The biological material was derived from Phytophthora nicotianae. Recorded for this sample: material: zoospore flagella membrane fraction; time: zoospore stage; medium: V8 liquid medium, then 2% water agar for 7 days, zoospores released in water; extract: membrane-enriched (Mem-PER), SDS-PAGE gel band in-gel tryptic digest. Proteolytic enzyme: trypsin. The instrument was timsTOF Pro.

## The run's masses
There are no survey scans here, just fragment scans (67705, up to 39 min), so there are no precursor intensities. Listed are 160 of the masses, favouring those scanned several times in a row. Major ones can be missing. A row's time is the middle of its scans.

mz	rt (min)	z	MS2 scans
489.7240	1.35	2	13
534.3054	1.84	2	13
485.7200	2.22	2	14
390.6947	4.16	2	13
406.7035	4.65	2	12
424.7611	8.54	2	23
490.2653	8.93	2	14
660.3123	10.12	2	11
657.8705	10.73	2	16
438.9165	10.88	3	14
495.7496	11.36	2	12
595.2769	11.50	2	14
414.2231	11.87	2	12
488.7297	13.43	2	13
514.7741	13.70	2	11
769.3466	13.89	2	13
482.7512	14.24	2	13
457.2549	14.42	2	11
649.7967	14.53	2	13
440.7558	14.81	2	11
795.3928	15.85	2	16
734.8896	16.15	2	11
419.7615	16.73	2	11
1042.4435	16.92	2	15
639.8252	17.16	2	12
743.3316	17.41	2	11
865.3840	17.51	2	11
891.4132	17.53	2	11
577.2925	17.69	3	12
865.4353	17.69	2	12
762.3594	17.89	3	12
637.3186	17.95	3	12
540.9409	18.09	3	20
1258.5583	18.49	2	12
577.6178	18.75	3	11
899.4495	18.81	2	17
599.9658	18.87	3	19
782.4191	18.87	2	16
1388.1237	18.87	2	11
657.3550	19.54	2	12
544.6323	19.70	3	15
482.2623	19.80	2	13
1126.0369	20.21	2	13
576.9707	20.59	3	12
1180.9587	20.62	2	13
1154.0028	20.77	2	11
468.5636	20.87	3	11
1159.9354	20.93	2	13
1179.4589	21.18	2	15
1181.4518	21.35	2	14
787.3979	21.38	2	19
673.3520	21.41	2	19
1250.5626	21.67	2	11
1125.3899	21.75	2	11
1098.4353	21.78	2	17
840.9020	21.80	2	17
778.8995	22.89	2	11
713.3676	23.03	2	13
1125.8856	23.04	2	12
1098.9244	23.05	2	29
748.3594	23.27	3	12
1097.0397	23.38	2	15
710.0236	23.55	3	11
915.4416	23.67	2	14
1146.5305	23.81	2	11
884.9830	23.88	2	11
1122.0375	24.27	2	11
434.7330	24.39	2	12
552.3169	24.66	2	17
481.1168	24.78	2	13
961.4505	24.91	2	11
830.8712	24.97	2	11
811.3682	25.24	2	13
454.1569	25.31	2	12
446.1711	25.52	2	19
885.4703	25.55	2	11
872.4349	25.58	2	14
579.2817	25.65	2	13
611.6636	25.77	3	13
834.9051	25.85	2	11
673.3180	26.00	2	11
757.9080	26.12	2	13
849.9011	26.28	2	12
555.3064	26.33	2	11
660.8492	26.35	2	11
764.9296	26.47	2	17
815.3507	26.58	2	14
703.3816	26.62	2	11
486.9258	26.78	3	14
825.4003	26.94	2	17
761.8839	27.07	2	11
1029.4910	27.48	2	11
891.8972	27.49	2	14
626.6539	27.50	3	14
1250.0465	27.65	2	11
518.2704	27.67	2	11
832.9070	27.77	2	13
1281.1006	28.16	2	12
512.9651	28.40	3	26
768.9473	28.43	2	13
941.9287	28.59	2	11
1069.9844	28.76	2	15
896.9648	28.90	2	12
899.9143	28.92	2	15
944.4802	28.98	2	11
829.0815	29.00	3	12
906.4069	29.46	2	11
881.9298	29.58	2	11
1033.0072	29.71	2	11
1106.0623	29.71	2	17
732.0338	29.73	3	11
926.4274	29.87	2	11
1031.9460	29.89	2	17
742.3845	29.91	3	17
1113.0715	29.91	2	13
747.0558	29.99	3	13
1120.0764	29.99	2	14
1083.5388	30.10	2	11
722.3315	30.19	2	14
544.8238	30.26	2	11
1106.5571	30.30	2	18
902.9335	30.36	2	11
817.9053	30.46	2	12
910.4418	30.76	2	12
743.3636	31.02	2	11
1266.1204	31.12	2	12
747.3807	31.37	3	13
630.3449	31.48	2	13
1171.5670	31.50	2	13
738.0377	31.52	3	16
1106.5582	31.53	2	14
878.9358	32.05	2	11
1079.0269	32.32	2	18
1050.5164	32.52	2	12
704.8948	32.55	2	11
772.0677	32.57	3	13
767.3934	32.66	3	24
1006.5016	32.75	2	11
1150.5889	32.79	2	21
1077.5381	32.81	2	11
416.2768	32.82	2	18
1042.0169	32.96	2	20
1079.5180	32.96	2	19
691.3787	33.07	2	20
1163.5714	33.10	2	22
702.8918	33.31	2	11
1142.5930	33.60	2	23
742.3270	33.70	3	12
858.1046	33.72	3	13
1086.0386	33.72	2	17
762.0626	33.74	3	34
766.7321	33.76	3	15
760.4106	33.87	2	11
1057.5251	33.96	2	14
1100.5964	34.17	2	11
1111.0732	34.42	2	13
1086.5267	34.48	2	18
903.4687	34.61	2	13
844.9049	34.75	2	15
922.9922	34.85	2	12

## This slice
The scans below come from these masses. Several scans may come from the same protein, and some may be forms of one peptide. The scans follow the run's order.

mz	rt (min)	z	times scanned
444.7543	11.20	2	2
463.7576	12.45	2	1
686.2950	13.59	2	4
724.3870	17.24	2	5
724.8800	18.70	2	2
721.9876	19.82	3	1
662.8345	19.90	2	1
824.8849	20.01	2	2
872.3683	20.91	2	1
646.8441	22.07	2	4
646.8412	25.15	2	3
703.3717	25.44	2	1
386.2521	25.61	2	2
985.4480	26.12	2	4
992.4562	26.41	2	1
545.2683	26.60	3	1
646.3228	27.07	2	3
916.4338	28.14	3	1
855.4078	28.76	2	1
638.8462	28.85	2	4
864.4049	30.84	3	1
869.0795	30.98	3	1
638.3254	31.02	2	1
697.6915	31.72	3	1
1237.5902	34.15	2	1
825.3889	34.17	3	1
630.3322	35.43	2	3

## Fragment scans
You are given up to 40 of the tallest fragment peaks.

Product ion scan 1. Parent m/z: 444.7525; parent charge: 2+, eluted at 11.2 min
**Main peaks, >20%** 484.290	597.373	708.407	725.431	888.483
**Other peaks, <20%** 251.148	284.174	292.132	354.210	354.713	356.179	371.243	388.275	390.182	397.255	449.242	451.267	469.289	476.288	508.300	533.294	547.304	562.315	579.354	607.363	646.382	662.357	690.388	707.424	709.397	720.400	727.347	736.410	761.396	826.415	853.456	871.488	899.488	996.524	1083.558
Suggested sequence: YQLSLHK
Posterior probability: 90%
Alternative assignments: YQLSIHK 5%
Annotated peaks (top candidate): y2 (284.174), y3 (397.255), y4 (484.290), y5 (597.373), y6 (725.431), b2 (292.132), y5-H2O (579.354), y6-H2O (707.424), y6-NH3 (708.407), y6-H2O 2+ (354.210), internal-LSLH (451.267)
Another precursor seems to contribute: HLSPYEVHPVR (3+, m/z 445.24): y3 (371.243), y4 (508.300), b6 (727.347), y6 (736.410), b7 (826.415), y8 (996.524), y9 (1083.558)

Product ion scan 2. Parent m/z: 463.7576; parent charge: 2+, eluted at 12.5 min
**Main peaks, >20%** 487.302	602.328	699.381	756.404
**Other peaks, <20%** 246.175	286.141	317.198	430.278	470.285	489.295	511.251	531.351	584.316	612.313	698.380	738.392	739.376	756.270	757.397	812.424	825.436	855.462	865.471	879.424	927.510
Suggested sequence: AVGPDGLAAR
Posterior probability: 99%
Annotated peaks: y3 (317.198), y4 (430.278), y5 (487.302), y6 (602.328), y7 (699.381), y8 (756.404), y9 (855.462), y6-H2O (584.316), y8-H2O (738.392), y8-NH3 (739.376), internal-DGL (286.141)

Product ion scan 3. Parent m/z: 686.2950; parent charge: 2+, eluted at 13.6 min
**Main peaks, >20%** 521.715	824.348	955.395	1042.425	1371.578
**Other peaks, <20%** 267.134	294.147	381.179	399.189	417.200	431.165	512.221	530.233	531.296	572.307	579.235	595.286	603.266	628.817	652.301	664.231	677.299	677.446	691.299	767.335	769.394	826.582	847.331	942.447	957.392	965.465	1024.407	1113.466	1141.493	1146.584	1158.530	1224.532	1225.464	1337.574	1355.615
Suggested sequence: ETVSMGN[Deamidated]GSTMEK
Posterior probability: 99%
Annotated peaks: y5 (595.286), y6 (652.301), y7 (767.335), y8 (824.348), y9 (955.395), y10 (1042.425), y10 2+ (521.715), y11 (1141.493), b4 (417.200), b12 (1225.464), y10-H2O (1024.407), y12-H2O (1224.532), b4-H2O (399.189), b5-H2O (530.233), b9-NH3 (847.331), prec-H2O 2+ (677.299), prec (1371.578)

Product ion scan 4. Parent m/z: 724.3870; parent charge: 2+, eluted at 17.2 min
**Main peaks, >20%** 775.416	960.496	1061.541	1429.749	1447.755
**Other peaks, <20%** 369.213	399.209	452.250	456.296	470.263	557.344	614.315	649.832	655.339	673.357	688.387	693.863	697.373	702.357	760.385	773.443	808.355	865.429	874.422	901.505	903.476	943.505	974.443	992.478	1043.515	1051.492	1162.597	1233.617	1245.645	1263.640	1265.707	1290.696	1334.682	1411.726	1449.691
Suggested sequence: LATTTGQSMTPIAR
Posterior probability: 99%
Annotated peaks: y4 (456.296), y5 (557.344), y6 (688.387), y7 (775.416), y8 (903.476), y9 (960.496), y10 (1061.541), y11 (1162.597), y12 (1263.640), y13 (1334.682), b7 (673.357), b8 (760.385), b10 (992.478), y12-H2O (1245.645), b4-H2O (369.213), b5-H2O (470.263), b7-H2O (655.339)

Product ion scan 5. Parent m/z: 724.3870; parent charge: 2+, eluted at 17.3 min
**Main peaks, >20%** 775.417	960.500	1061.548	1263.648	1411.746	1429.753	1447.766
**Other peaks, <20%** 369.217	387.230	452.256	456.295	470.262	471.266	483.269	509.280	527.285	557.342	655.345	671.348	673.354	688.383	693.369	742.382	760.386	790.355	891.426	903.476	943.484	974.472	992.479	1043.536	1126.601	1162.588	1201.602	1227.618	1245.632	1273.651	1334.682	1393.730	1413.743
The same precursor as scan 4 and at about the same time. The peaks in common include that scan's y6, y7, y8, y9, y10, y11, y12 and y13.
Suggested sequence: LATTTGQSMTPIAR
Posterior probability: 99%
Annotated peaks: y4 (456.295), y5 (557.342), y6 (688.383), y7 (775.417), y8 (903.476), y9 (960.500), y10 (1061.548), y11 (1162.588), y12 (1263.648), y13 (1334.682), b4 (387.230), b7 (673.354), b8 (760.386), b9 (891.426), b10 (992.479), b13 (1273.651), y10-H2O (1043.536), y12-H2O (1245.632), b4-H2O (369.217), b5-H2O (470.262), b6-H2O (527.285), b7-H2O (655.345), b8-H2O (742.382), b10-H2O (974.472), prec (1447.766)

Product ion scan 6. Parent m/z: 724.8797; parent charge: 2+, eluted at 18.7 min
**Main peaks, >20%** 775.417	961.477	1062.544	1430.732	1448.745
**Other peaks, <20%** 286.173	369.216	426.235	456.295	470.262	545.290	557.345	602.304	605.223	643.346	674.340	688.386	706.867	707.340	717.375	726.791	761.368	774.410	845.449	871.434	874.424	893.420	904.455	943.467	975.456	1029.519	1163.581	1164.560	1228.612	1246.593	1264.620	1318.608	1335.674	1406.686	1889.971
Relative to scan 4, the neutral mass is about 0.99 Da heavier. Shared peaks include that scan's y4, y5, y6 and y7. Shifted by that mass: scan 4's b7 to 674.340, b8 to 761.368, y8 to 904.455, y9 to 961.477, y10 to 1062.544.
Suggested sequence: LATTTGQ[Deamidated]SMTPIAR
Posterior probability: 99%
Annotated peaks: y4 (456.295), y5 (557.345), y6 (688.386), y7 (775.417), y8 (904.455), y9 (961.477), y10 (1062.544), y11 (1163.581), y12 (1264.620), y13 (1335.674), b3 (286.173), b6 (545.290), b7 (674.340), b8 (761.368), y9-H2O (943.467), y12-H2O (1246.593), y13-NH3 (1318.608), b4-H2O (369.216), b5-H2O (470.262), b10-H2O (975.456), prec (1448.745)

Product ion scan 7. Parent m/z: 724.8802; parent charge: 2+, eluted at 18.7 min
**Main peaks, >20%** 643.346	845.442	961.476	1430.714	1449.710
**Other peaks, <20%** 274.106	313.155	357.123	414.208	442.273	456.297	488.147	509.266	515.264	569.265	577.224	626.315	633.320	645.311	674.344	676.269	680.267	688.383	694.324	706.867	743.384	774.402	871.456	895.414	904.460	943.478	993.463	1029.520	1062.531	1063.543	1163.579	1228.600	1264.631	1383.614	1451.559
The same precursor as scan 6 and at about the same time. Recurring here: scan 6's b7, y4, y6, y8, y9, y10, y11 and y12.
Suggested sequence: LATTTGQ[Deamidated]SMTPIAR
Posterior probability: 98%
Annotated peaks: y4 (456.297), y6 (688.383), y8 (904.460), y9 (961.476), y10 (1062.531), y11 (1163.579), y12 (1264.631), b7 (674.344), b10 (993.463), y9-H2O (943.478), internal-GQ[Deamidated]S (274.106)

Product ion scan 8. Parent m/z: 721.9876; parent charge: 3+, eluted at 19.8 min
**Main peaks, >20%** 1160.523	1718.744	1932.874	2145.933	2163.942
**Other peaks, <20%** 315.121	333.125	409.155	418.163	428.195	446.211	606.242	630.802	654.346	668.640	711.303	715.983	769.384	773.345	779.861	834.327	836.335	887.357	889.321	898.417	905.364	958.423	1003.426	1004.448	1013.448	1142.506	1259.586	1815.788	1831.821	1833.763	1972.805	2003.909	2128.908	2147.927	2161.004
Suggested sequence: C[Carbamidomethyl]ATLC[Carbamidomethyl]NNAVFDEDSKYEK
Posterior probability: 99%
Annotated peaks: y5 (654.346), y6 (769.384), y7 (898.417), y8 (1013.448), y9 (1160.523), y10 (1259.586), y13 2+ (779.861), y14 (1718.744), y15 (1831.821), y16 (1932.874), y17 (2003.909), y17 3+ (668.640), b3 (333.125), b4 (446.211), b5 (606.242), b7 (834.327), b8 (905.364), y9-H2O (1142.506), y16-NH3 2+ (958.423), b4-H2O (428.195), b8-H2O (887.357), prec-H2O 3+ (715.983), prec (2163.942)

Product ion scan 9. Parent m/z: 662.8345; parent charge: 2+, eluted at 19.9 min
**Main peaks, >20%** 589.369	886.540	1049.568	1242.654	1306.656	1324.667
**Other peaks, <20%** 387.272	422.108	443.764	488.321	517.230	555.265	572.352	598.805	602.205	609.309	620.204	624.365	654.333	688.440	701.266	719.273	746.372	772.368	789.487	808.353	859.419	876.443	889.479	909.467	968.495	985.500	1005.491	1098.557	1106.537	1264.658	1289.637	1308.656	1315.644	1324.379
Suggested sequence: QM[Oxidation]M[Dioxidation]PTVTTVIR
Posterior probability: 90%
Annotated peaks: y3 (387.272), y4 (488.321), y5 (589.369), y6 (688.440), y7 (789.487), y8 (886.540), y9 (1049.568), y10 2+ (598.805), b3-NH3 (422.108), b5-NH3 (620.204), b6-NH3 (719.273), prec (1324.667)

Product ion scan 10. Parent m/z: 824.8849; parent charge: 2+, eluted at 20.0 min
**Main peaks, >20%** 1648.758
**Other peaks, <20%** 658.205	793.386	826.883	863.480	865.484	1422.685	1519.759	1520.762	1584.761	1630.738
Suggested sequence: [Gln->pyro-Glu]-QDNDDSKPLLM[Oxidation]VM[Oxidation]K
Posterior probability: 60%
Annotated peaks: y7 (863.480), y12 (1422.685), b6 (658.205), prec (1648.758)

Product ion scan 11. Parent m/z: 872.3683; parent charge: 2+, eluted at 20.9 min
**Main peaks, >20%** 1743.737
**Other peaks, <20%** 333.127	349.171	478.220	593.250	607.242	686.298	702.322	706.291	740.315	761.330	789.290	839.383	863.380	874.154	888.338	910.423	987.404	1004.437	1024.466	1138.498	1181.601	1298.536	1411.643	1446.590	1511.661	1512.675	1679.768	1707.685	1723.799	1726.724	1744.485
Relative to scan 8, this peptide measures about 420.22 Da lighter. The peaks in common include that scan's b3. Shifted by that mass: that scan's y6 to 349.171 (y3 here), y9 to 740.315 (y6 here), y10 to 839.383 (y7 here), y14 to 1298.536 (y11 here), y16 to 1512.675 (y13 here).
Suggested sequence: C[Carbamidomethyl]ATLC[Carbamidomethyl]NNAVFDEDSK
Posterior probability: 99%
Annotated peaks: y3 (349.171), y4 (478.220), y5 (593.250), y6 (740.315), y7 (839.383), y8 (910.423), y9 (1024.466), y10 (1138.498), y11 (1298.536), y12 (1411.643), y13 (1512.675), b3 (333.127), b9 (1004.437), b8-NH3 (888.338), b9-NH3 (987.404), prec-H2O 2+ (863.380), prec (1743.737)

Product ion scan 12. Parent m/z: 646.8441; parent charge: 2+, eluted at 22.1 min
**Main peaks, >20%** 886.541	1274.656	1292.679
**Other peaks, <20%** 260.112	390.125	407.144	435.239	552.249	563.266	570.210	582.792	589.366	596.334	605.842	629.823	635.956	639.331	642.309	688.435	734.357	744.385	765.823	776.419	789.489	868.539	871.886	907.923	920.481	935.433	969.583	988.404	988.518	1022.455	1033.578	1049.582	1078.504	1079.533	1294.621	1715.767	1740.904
Compared with scan 9, the neutral mass is about 31.98 Da lighter. The peaks in common include scan 9's y5, y6, y7 and y8.
Suggested sequence: QMM[Oxidation]PTVTTVIR
Posterior probability: 99%
Annotated peaks: y5 (589.366), y6 (688.435), y7 (789.489), y8 (886.541), y9 (1033.578), b3 (407.144), y8-H2O (868.539), y9-CH4SO (969.583), prec (1292.679)

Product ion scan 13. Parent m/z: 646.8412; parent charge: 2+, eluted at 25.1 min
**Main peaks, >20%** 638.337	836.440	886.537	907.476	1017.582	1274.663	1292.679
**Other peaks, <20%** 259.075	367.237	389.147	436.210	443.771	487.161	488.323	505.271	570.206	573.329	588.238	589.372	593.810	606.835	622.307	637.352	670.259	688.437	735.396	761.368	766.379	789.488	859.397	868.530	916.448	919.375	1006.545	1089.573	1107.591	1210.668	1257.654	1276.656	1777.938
The same precursor as scan 12, but 3 min later. A modification may sit on another residue here, which would move the fragments between the two sites. Recurring here: that scan's y5, y6, y7 and y8.
Suggested sequence: QM[Oxidation]MPTVTTVIR
Posterior probability: 99%
Annotated peaks: y4 (488.323), y5 (589.372), y6 (688.437), y7 (789.488), y8 (886.537), y8 2+ (443.771), y9 (1017.582), y8-H2O (868.530), b2-NH3 (259.075), b4-NH3 (487.161), prec-NH3 2+ (638.337), prec (1292.679)

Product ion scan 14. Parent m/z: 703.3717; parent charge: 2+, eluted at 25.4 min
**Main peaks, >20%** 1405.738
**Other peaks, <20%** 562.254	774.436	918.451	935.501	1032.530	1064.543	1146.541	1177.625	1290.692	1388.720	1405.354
Suggested sequence: DIIEFREENLK
Posterior probability: 99%
Annotated peaks: y7 (935.501), y8 (1064.543), y9 (1177.625), y10 (1290.692), b9 (1146.541), y7-NH3 (918.451), prec (1405.738)

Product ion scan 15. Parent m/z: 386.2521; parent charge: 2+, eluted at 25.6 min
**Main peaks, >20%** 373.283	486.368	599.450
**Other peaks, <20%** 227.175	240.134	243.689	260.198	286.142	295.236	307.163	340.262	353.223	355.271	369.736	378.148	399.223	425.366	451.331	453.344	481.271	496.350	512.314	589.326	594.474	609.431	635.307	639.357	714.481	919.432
Suggested sequence: GDIILLK
Posterior probability: 98%
Annotated peaks: y2 (260.198), y3 (373.283), y4 (486.368), y4 2+ (243.689), y5 (599.450), y6 (714.481), b3 (286.142), b4 (399.223), b5 (512.314), y3-H2O (355.271), internal-II (227.175), internal-IIL (340.262), internal-IILL (453.344)

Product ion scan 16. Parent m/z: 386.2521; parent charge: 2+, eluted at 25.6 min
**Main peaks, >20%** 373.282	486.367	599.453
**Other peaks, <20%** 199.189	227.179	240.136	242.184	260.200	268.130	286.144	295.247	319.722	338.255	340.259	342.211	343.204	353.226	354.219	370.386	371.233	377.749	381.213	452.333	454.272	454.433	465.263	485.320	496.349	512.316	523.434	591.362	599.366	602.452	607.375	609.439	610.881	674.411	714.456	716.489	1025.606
The same precursor as scan 15 and at about the same time. The peaks in common include scan 15's b3, b5, y2, y3, y4 and y5.
Suggested sequence: GDIILLK
Posterior probability: 90%
Annotated peaks: y2 (260.200), y3 (373.282), y4 (486.367), y5 (599.453), b3 (286.144), b5 (512.316), b3-H2O (268.130), b4-H2O (381.213), b6-H2O (607.375), prec-NH3 2+ (377.749), internal-II (227.179)

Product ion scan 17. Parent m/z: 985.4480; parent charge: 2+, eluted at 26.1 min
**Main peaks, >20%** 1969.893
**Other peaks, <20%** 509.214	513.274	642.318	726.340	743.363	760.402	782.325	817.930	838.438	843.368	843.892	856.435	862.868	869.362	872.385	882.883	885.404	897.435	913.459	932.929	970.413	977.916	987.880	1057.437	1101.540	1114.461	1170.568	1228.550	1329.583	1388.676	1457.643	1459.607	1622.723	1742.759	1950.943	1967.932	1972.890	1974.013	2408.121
Suggested sequence: NLEGVETLGSTSC[Carbamidomethyl]IC[Carbamidomethyl]SDK
Posterior probability: 99%
Annotated peaks: y4 (509.214), y6 (782.325), y7 (869.362), y8 (970.413), y9 (1057.437), y10 (1114.461), y13 (1457.643), y16 (1742.759), b5 (513.274), b6 (642.318), b7 (743.363), b8 (856.435), b9 (913.459), b11 (1101.540), y16-H2O 2+ (862.868), b7-NH3 (726.340), b8-H2O (838.438), b12-H2O (1170.568), prec (1969.893)

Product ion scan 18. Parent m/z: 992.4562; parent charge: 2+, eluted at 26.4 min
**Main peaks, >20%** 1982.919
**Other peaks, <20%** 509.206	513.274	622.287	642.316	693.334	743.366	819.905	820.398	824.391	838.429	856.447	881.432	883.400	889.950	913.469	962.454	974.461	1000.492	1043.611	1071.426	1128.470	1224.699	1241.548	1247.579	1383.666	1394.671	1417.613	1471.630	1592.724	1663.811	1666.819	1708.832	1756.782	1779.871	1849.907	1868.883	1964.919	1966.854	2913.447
Compared with scan 17, this peptide measures about 14.02 Da heavier. Recurring here: that scan's b5, b6, b7, b8, b9 and y4. Shifted by that mass: that scan's y10 to 1128.470, y13 to 1471.630, y16 to 1756.782.
Suggested sequence: NLEGVETLGSTSC[Propionamide]IC[Carbamidomethyl]SDK
Posterior probability: 70%
Annotated peaks: y4 (509.206), y5 (622.287), y9 (1071.426), y10 (1128.470), y11 (1241.548), y13 (1471.630), y16 (1756.782), b5 (513.274), b6 (642.316), b7 (743.366), b8 (856.447), b9 (913.469), b10 (1000.492), b8-H2O (838.429)

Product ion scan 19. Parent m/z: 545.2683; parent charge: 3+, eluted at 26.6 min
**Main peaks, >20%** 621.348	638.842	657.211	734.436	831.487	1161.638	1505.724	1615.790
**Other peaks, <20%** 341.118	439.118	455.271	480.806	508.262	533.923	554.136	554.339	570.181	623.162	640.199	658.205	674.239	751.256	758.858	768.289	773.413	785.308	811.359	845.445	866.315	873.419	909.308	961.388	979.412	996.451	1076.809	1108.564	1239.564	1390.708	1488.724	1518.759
Suggested sequence: QDNDDSKPLLMVMK
Posterior probability: 99%
Annotated peaks: y4 (508.262), y5 (621.348), y6 (734.436), y7 (831.487), y10 (1161.638), y11 2+ (638.842), y12 (1390.708), y13 (1505.724), y13-NH3 (1488.724), b5-H2O (570.181), b6-H2O (657.211), b6-NH3 (658.205), b7-H2O (785.308), b11-H2O (1239.564), internal-PLLM (455.271), internal-PLLMV (554.339)

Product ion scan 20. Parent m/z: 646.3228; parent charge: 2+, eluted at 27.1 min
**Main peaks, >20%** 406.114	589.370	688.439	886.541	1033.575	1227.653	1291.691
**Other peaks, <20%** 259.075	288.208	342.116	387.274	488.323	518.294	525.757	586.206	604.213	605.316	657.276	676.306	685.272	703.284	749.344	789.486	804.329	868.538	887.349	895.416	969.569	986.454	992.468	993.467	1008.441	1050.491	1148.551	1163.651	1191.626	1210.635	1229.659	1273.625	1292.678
Compared with scan 13, this peptide measures about 1.04 Da lighter. Recurring here: that scan's y4, y5, y6, y7 and y8.
Suggested sequence: [Gln->pyro-Glu]-QM[Oxidation]M[Oxidation]PTVTTVIR
Posterior probability: 99%
Annotated peaks: y2 (288.208), y3 (387.274), y4 (488.323), y5 (589.370), y6 (688.439), y7 (789.486), y8 (886.541), y9 (1033.575), b2 (259.075), b3 (406.114), b5 (604.213), b6 (703.284), b7 (804.329), y8-H2O (868.538), b3-CH4SO (342.116), b5-H2O (586.206), b6-H2O (685.272)

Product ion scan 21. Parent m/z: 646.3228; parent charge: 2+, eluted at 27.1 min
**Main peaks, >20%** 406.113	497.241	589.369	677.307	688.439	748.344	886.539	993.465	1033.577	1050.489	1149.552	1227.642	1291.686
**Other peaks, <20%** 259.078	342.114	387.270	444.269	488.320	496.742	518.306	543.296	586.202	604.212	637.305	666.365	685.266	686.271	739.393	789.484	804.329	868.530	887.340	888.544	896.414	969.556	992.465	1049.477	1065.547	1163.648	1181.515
Same precursor as scan 20 and at about the same time. Recurring here: that scan's b7, y3, y4, y5, y6, y7, y8 and y9.
Suggested sequence: [Gln->pyro-Glu]-QM[Oxidation]M[Oxidation]PTVTTVIR
Posterior probability: 99%
Annotated peaks: y3 (387.270), y4 (488.320), y5 (589.369), y6 (688.439), y7 (789.484), y8 (886.539), y9 (1033.577), b2 (259.078), b3 (406.113), b5 (604.212), b7 (804.329), y8-H2O (868.530), b3-CH4SO (342.114), b5-H2O (586.202), b6-H2O (685.266)

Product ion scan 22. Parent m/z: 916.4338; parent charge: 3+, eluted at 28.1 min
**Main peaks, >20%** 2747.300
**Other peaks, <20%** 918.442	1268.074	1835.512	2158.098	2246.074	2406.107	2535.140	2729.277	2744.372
Suggested sequence: VLEC[Carbamidomethyl]SDDLTVDNSC[Carbamidomethyl]LTGEPEPLKR
Posterior probability: 60%
Annotated peaks: y20 (2246.074), y21 (2406.107), y22 (2535.140), y22 2+ (1268.074), prec (2747.300)

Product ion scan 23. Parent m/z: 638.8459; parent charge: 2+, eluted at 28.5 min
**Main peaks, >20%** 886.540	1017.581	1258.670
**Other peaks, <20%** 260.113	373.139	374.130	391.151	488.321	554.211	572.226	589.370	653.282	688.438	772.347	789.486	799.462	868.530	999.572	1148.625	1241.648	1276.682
Compared with scan 13, this peptide measures about 15.99 Da lighter. Shared peaks include scan 13's y4, y5, y6, y7, y8 and y9.
Suggested sequence: QMMPTVTTVIR
Posterior probability: 99%
Annotated peaks: y4 (488.321), y5 (589.370), y6 (688.438), y7 (789.486), y8 (886.540), y9 (1017.581), y10 (1148.625), b3 (391.151), y8-H2O (868.530), y9-H2O (999.572), b3-H2O (373.139), b5-NH3 (572.226), b7-NH3 (772.347), prec (1276.682)

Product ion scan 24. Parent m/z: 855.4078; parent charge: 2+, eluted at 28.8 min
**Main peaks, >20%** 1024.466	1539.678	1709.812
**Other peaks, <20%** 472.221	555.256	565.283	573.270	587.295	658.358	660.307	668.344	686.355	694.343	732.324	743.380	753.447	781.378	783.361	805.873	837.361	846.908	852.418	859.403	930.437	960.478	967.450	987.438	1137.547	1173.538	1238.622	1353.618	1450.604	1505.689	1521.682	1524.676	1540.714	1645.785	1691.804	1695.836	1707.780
Suggested sequence: VAWDTIGDASESAM[Oxidation]IK
Posterior probability: 99%
Annotated peaks: y6 (694.343), y7 (781.378), y8 (852.418), y9 (967.450), y10 (1024.466), y11 (1137.547), y13 (1353.618), y15 2+ (805.873), b4 (472.221), b5 (573.270), b6 (686.355), b7 (743.380), b14 (1450.604), y14-H2O (1521.682), b5-H2O (555.256), b6-H2O (668.344), a6 (658.358), prec-NH3 2+ (846.908), prec (1709.812)

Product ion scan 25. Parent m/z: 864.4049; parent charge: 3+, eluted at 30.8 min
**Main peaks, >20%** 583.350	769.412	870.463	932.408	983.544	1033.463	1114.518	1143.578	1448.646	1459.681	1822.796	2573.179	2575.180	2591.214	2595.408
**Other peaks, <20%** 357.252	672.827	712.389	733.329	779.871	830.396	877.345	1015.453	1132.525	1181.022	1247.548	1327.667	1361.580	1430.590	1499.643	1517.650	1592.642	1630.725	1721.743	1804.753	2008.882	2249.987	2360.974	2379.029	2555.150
Suggested sequence: VLEC[Carbamidomethyl]SDDLTVDNSC[Carbamidomethyl]LTGEPEPLK
Posterior probability: 99%
Annotated peaks: y3 (357.252), y5 (583.350), y6 (712.389), y7 (769.412), y8 (870.463), y9 (983.544), y10 (1143.578), y12 2+ (672.827), y13 (1459.681), y14 2+ (779.871), y15 2+ (830.396), y20 (2249.987), y21 (2379.029), b8 (932.408), b9 (1033.463), b10 (1132.525), b11 (1247.548), b12 (1361.580), b13 (1448.646), b15 (1721.743), b16 (1822.796), b18 (2008.882), y21-H2O 2+ (1181.022), b9-H2O (1015.453), b10-H2O (1114.518), b13-H2O (1430.590), b16-H2O (1804.753)

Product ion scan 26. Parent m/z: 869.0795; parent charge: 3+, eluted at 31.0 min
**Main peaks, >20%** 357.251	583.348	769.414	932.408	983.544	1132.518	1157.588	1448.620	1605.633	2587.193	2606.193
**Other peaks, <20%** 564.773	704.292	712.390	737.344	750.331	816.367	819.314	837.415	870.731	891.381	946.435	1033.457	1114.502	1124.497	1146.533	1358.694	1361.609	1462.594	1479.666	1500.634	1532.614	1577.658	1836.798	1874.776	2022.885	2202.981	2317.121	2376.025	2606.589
Against scan 25, this peptide measures about 14.02 Da heavier. The peaks in common include that scan's b10, b12, b13, y3, y5, y6, y7 and y9. Shifted by that mass, divided by the ion's charge: that scan's b16 to 1836.798, b18 to 2022.885, y10 to 1157.588, y15 2+ to 837.415.
Suggested sequence: VLEC[Carbamidomethyl]SDDLTVDNSC[Propionamide]LTGEPEPLK
Posterior probability: 90%
Annotated peaks: y3 (357.251), y5 (583.348), y6 (712.390), y7 (769.414), y9 (983.544), y10 (1157.588), y13 2+ (737.344), y15 2+ (837.415), b6 (704.292), b7 (819.314), b8 (932.408), b9 (1033.457), b10 (1132.518), b12 (1361.609), b13 (1448.620), b16 (1836.798), b18 (2022.885), y21-NH3 (2376.025), b10-H2O (1114.502), b14-NH3 (1605.633)

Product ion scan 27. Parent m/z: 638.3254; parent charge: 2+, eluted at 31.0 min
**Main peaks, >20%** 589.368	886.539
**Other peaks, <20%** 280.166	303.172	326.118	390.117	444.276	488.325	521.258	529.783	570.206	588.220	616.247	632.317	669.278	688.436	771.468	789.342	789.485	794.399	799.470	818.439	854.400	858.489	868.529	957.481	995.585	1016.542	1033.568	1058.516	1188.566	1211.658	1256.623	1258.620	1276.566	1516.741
Compared with scan 20, the neutral mass is about 15.99 Da lighter. Recurring here: scan 20's y4, y5, y6, y7, y8 and y9. Moved by the same mass: that scan's b3 to 390.117, b5 to 588.220.
Suggested sequence: [Gln->pyro-Glu]-QMM[Oxidation]PTVTTVIR
Posterior probability: 98%
Annotated peaks: y4 (488.325), y5 (589.368), y6 (688.436), y7 (789.485), y8 (886.539), y9 (1033.568), b3 (390.117), b5 (588.220), y7-H2O (771.468), y8-H2O (868.529), y9-NH3 (1016.542), b3-CH4SO (326.118), b5-H2O (570.206), b6-H2O (669.278)

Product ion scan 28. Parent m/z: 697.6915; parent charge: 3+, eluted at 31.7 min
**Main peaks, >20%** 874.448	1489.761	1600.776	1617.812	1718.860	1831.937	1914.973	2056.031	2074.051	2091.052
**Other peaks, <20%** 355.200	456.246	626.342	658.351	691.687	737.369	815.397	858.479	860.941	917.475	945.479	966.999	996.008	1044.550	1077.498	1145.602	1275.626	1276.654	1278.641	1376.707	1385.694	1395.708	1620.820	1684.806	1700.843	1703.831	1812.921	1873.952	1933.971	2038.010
Suggested sequence: TGTLTQNVMTVAHVVYDNK
Posterior probability: 99%
Annotated peaks: y7 (874.448), y8 (945.479), y9 (1044.550), y10 (1145.602), y11 (1276.654), y13 (1489.761), y14 (1617.812), y15 (1718.860), y16 (1831.937), y17 2+ (966.999), y14-NH3 (1600.776), y15-H2O (1700.843), y17-H2O (1914.973), b4-H2O (355.200), b5-H2O (456.246), b17-H2O (1812.921), prec-H2O 3+ (691.687), prec (2091.052)

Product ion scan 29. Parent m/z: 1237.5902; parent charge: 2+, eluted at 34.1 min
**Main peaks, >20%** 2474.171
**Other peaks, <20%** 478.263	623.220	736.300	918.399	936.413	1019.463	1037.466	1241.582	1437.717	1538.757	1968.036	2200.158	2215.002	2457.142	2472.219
Suggested sequence: IFDAEC[Carbamidomethyl]SITPVGNYDLNSPSFK
Posterior probability: 60%
Annotated peaks: y4 (478.263), y11 (1241.582), y13 (1437.717), y14 (1538.757), b6 (736.300), b8 (936.413), b9 (1037.466), b8-H2O (918.399), b9-H2O (1019.463), prec (2474.171)

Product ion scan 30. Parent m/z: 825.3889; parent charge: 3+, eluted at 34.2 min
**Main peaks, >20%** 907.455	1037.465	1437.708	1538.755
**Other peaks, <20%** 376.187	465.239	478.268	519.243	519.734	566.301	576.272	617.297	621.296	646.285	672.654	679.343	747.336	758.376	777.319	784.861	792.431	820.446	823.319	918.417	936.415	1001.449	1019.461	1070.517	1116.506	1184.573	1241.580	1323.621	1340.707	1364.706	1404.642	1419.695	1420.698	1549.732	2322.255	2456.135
Suggested sequence: IFDAEC[Carbamidomethyl]SITPVGNYDLNSPSFK
Posterior probability: 99%
Annotated peaks: y4 (478.268), y6 (679.343), y7 (792.431), y8 (907.455), y9 (1070.517), y10 (1184.573), y11 (1241.580), y11 2+ (621.296), y13 (1437.708), y14 (1538.755), b3 (376.187), b5 (576.272), b8 (936.415), b9 (1037.465), b13 (1404.642), y12-NH3 (1323.621), y13-H2O (1419.695), b8-H2O (918.417), b9-H2O (1019.461), b10-H2O (1116.506), internal-PVGNYD (646.285), y13-H2O isotope (1420.698)

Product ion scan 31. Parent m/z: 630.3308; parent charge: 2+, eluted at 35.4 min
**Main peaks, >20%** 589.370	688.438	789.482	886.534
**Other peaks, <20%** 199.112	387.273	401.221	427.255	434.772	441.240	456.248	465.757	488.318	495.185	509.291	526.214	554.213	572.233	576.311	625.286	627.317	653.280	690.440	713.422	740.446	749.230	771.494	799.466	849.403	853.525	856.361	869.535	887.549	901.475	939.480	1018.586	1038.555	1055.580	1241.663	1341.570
Compared with scan 27, the neutral mass is about 15.99 Da lighter. The peaks in common include scan 27's y4, y5, y6, y7 and y8.
Suggested sequence: [Gln->pyro-Glu]-QMMPTVTTVIR
Posterior probability: 99%
Annotated peaks: y3 (387.273), y4 (488.318), y5 (589.370), y6 (688.438), y7 (789.482), y8 (886.534), y9 2+ (509.291), b5-H2O (554.213), b6-H2O (653.280), b8-NH3 (856.361)

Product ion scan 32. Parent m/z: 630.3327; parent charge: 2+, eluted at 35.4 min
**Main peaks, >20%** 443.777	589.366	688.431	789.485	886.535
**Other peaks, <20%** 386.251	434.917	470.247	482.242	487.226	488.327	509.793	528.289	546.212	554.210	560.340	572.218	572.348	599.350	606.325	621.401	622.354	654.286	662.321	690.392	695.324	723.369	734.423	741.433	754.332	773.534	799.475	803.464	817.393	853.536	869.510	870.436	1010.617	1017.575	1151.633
Same precursor as scan 31 and at about the same time. Shared peaks include scan 31's y4, y5, y6, y7 and y8.
Suggested sequence: [Gln->pyro-Glu]-QMMPTVTTVIR
Posterior probability: 99%
Annotated peaks: y4 (488.327), y5 (589.366), y6 (688.431), y7 (789.485), y8 (886.535), y8 2+ (443.777), y9 (1017.575), b5 (572.218), y5-NH3 (572.348), y8-NH3 (869.510), b5-H2O (554.210), b7-H2O (754.332)

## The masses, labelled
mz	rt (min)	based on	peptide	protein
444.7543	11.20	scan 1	YQLSLHK	Cation-transporting P-type ATPase N-terminal domain-containing protein (W2JFA5)
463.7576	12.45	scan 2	AVGPDGLAAR	Cation-transporting P-type ATPase N-terminal domain-containing protein (W2JFA5)
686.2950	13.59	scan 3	ETVSMGN[Deamidated]GSTMEK	Cation-transporting P-type ATPase N-terminal domain-containing protein (W2JFA5)
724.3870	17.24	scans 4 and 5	LATTTGQSMTPIAR	Cation-transporting P-type ATPase N-terminal domain-containing protein (W2JFA5)
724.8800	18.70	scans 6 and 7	LATTTGQ[Deamidated]SMTPIAR	Cation-transporting P-type ATPase N-terminal domain-containing protein (W2JFA5)
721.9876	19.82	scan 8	C[Carbamidomethyl]ATLC[Carbamidomethyl]NNAVFDEDSKYEK	Cation-transporting P-type ATPase N-terminal domain-containing protein (W2JFA5)
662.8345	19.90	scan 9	QM[Oxidation]M[Dioxidation]PTVTTVIR	Cation-transporting P-type ATPase N-terminal domain-containing protein (W2JFA5)
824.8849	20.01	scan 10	[Gln->pyro-Glu]-QDNDDSKPLLM[Oxidation]VM[Oxidation]K (uncertain)	Cation-transporting P-type ATPase N-terminal domain-containing protein (W2JFA5), if the peptide is right
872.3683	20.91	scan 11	C[Carbamidomethyl]ATLC[Carbamidomethyl]NNAVFDEDSK	Cation-transporting P-type ATPase N-terminal domain-containing protein (W2JFA5)
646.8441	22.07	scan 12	QMM[Oxidation]PTVTTVIR	Cation-transporting P-type ATPase N-terminal domain-containing protein (W2JFA5)
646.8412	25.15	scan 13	QM[Oxidation]MPTVTTVIR	Cation-transporting P-type ATPase N-terminal domain-containing protein (W2JFA5)
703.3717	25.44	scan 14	DIIEFREENLK	Cation-transporting P-type ATPase N-terminal domain-containing protein (W2JFA5)
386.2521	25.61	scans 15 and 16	GDIILLK	Cation-transporting P-type ATPase N-terminal domain-containing protein (W2JFA5)
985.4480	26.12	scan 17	NLEGVETLGSTSC[Carbamidomethyl]IC[Carbamidomethyl]SDK	Cation-transporting P-type ATPase N-terminal domain-containing protein (W2JFA5)
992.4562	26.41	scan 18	NLEGVETLGSTSC[Propionamide]IC[Carbamidomethyl]SDK (uncertain)	Cation-transporting P-type ATPase N-terminal domain-containing protein (W2JFA5), if the peptide is right
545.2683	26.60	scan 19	QDNDDSKPLLMVMK	Cation-transporting P-type ATPase N-terminal domain-containing protein (W2JFA5)
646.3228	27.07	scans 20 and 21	[Gln->pyro-Glu]-QM[Oxidation]M[Oxidation]PTVTTVIR	Cation-transporting P-type ATPase N-terminal domain-containing protein (W2JFA5)
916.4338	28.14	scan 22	VLEC[Carbamidomethyl]SDDLTVDNSC[Carbamidomethyl]LTGEPEPLKR (uncertain)	Cation-transporting P-type ATPase N-terminal domain-containing protein (W2JFA5), if the peptide is right
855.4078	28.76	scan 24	VAWDTIGDASESAM[Oxidation]IK	Cation-transporting P-type ATPase N-terminal domain-containing protein (W2JFA5)
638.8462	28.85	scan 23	QMMPTVTTVIR	Cation-transporting P-type ATPase N-terminal domain-containing protein (W2JFA5)
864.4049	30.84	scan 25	VLEC[Carbamidomethyl]SDDLTVDNSC[Carbamidomethyl]LTGEPEPLK	Cation-transporting P-type ATPase N-terminal domain-containing protein (W2JFA5)
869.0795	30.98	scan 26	VLEC[Carbamidomethyl]SDDLTVDNSC[Propionamide]LTGEPEPLK	Cation-transporting P-type ATPase N-terminal domain-containing protein (W2JFA5)
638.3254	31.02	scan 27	[Gln->pyro-Glu]-QMM[Oxidation]PTVTTVIR	Cation-transporting P-type ATPase N-terminal domain-containing protein (W2JFA5)
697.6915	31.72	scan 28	TGTLTQNVMTVAHVVYDNK	Cation-transporting P-type ATPase N-terminal domain-containing protein (W2JFA5)
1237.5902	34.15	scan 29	IFDAEC[Carbamidomethyl]SITPVGNYDLNSPSFK (uncertain)	Cation-transporting P-type ATPase N-terminal domain-containing protein (W2JFA5), if the peptide is right
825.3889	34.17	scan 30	IFDAEC[Carbamidomethyl]SITPVGNYDLNSPSFK	Cation-transporting P-type ATPase N-terminal domain-containing protein (W2JFA5)
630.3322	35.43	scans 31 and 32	[Gln->pyro-Glu]-QMMPTVTTVIR	Cation-transporting P-type ATPase N-terminal domain-containing protein (W2JFA5)

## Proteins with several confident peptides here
- Scans 1, 2, 3, 4, 5, 6, 7, 8, 9, 11, 12, 13, 14, 15, 16, 17, 19, 20, 21, 23, 24, 25, 26, 27, 28, 30, 31 and 32: 15 peptides of Cation-transporting P-type ATPase N-terminal domain-containing protein (L916_05273, W2JFA5). These scans cover residues 168-178, 193-199, 210-232, 279-292, 366-424, 429-456, 464-492, 499-509 and 521-541 of its 1343 residues. Scans 10, 18, 22 and 29 may belong here too.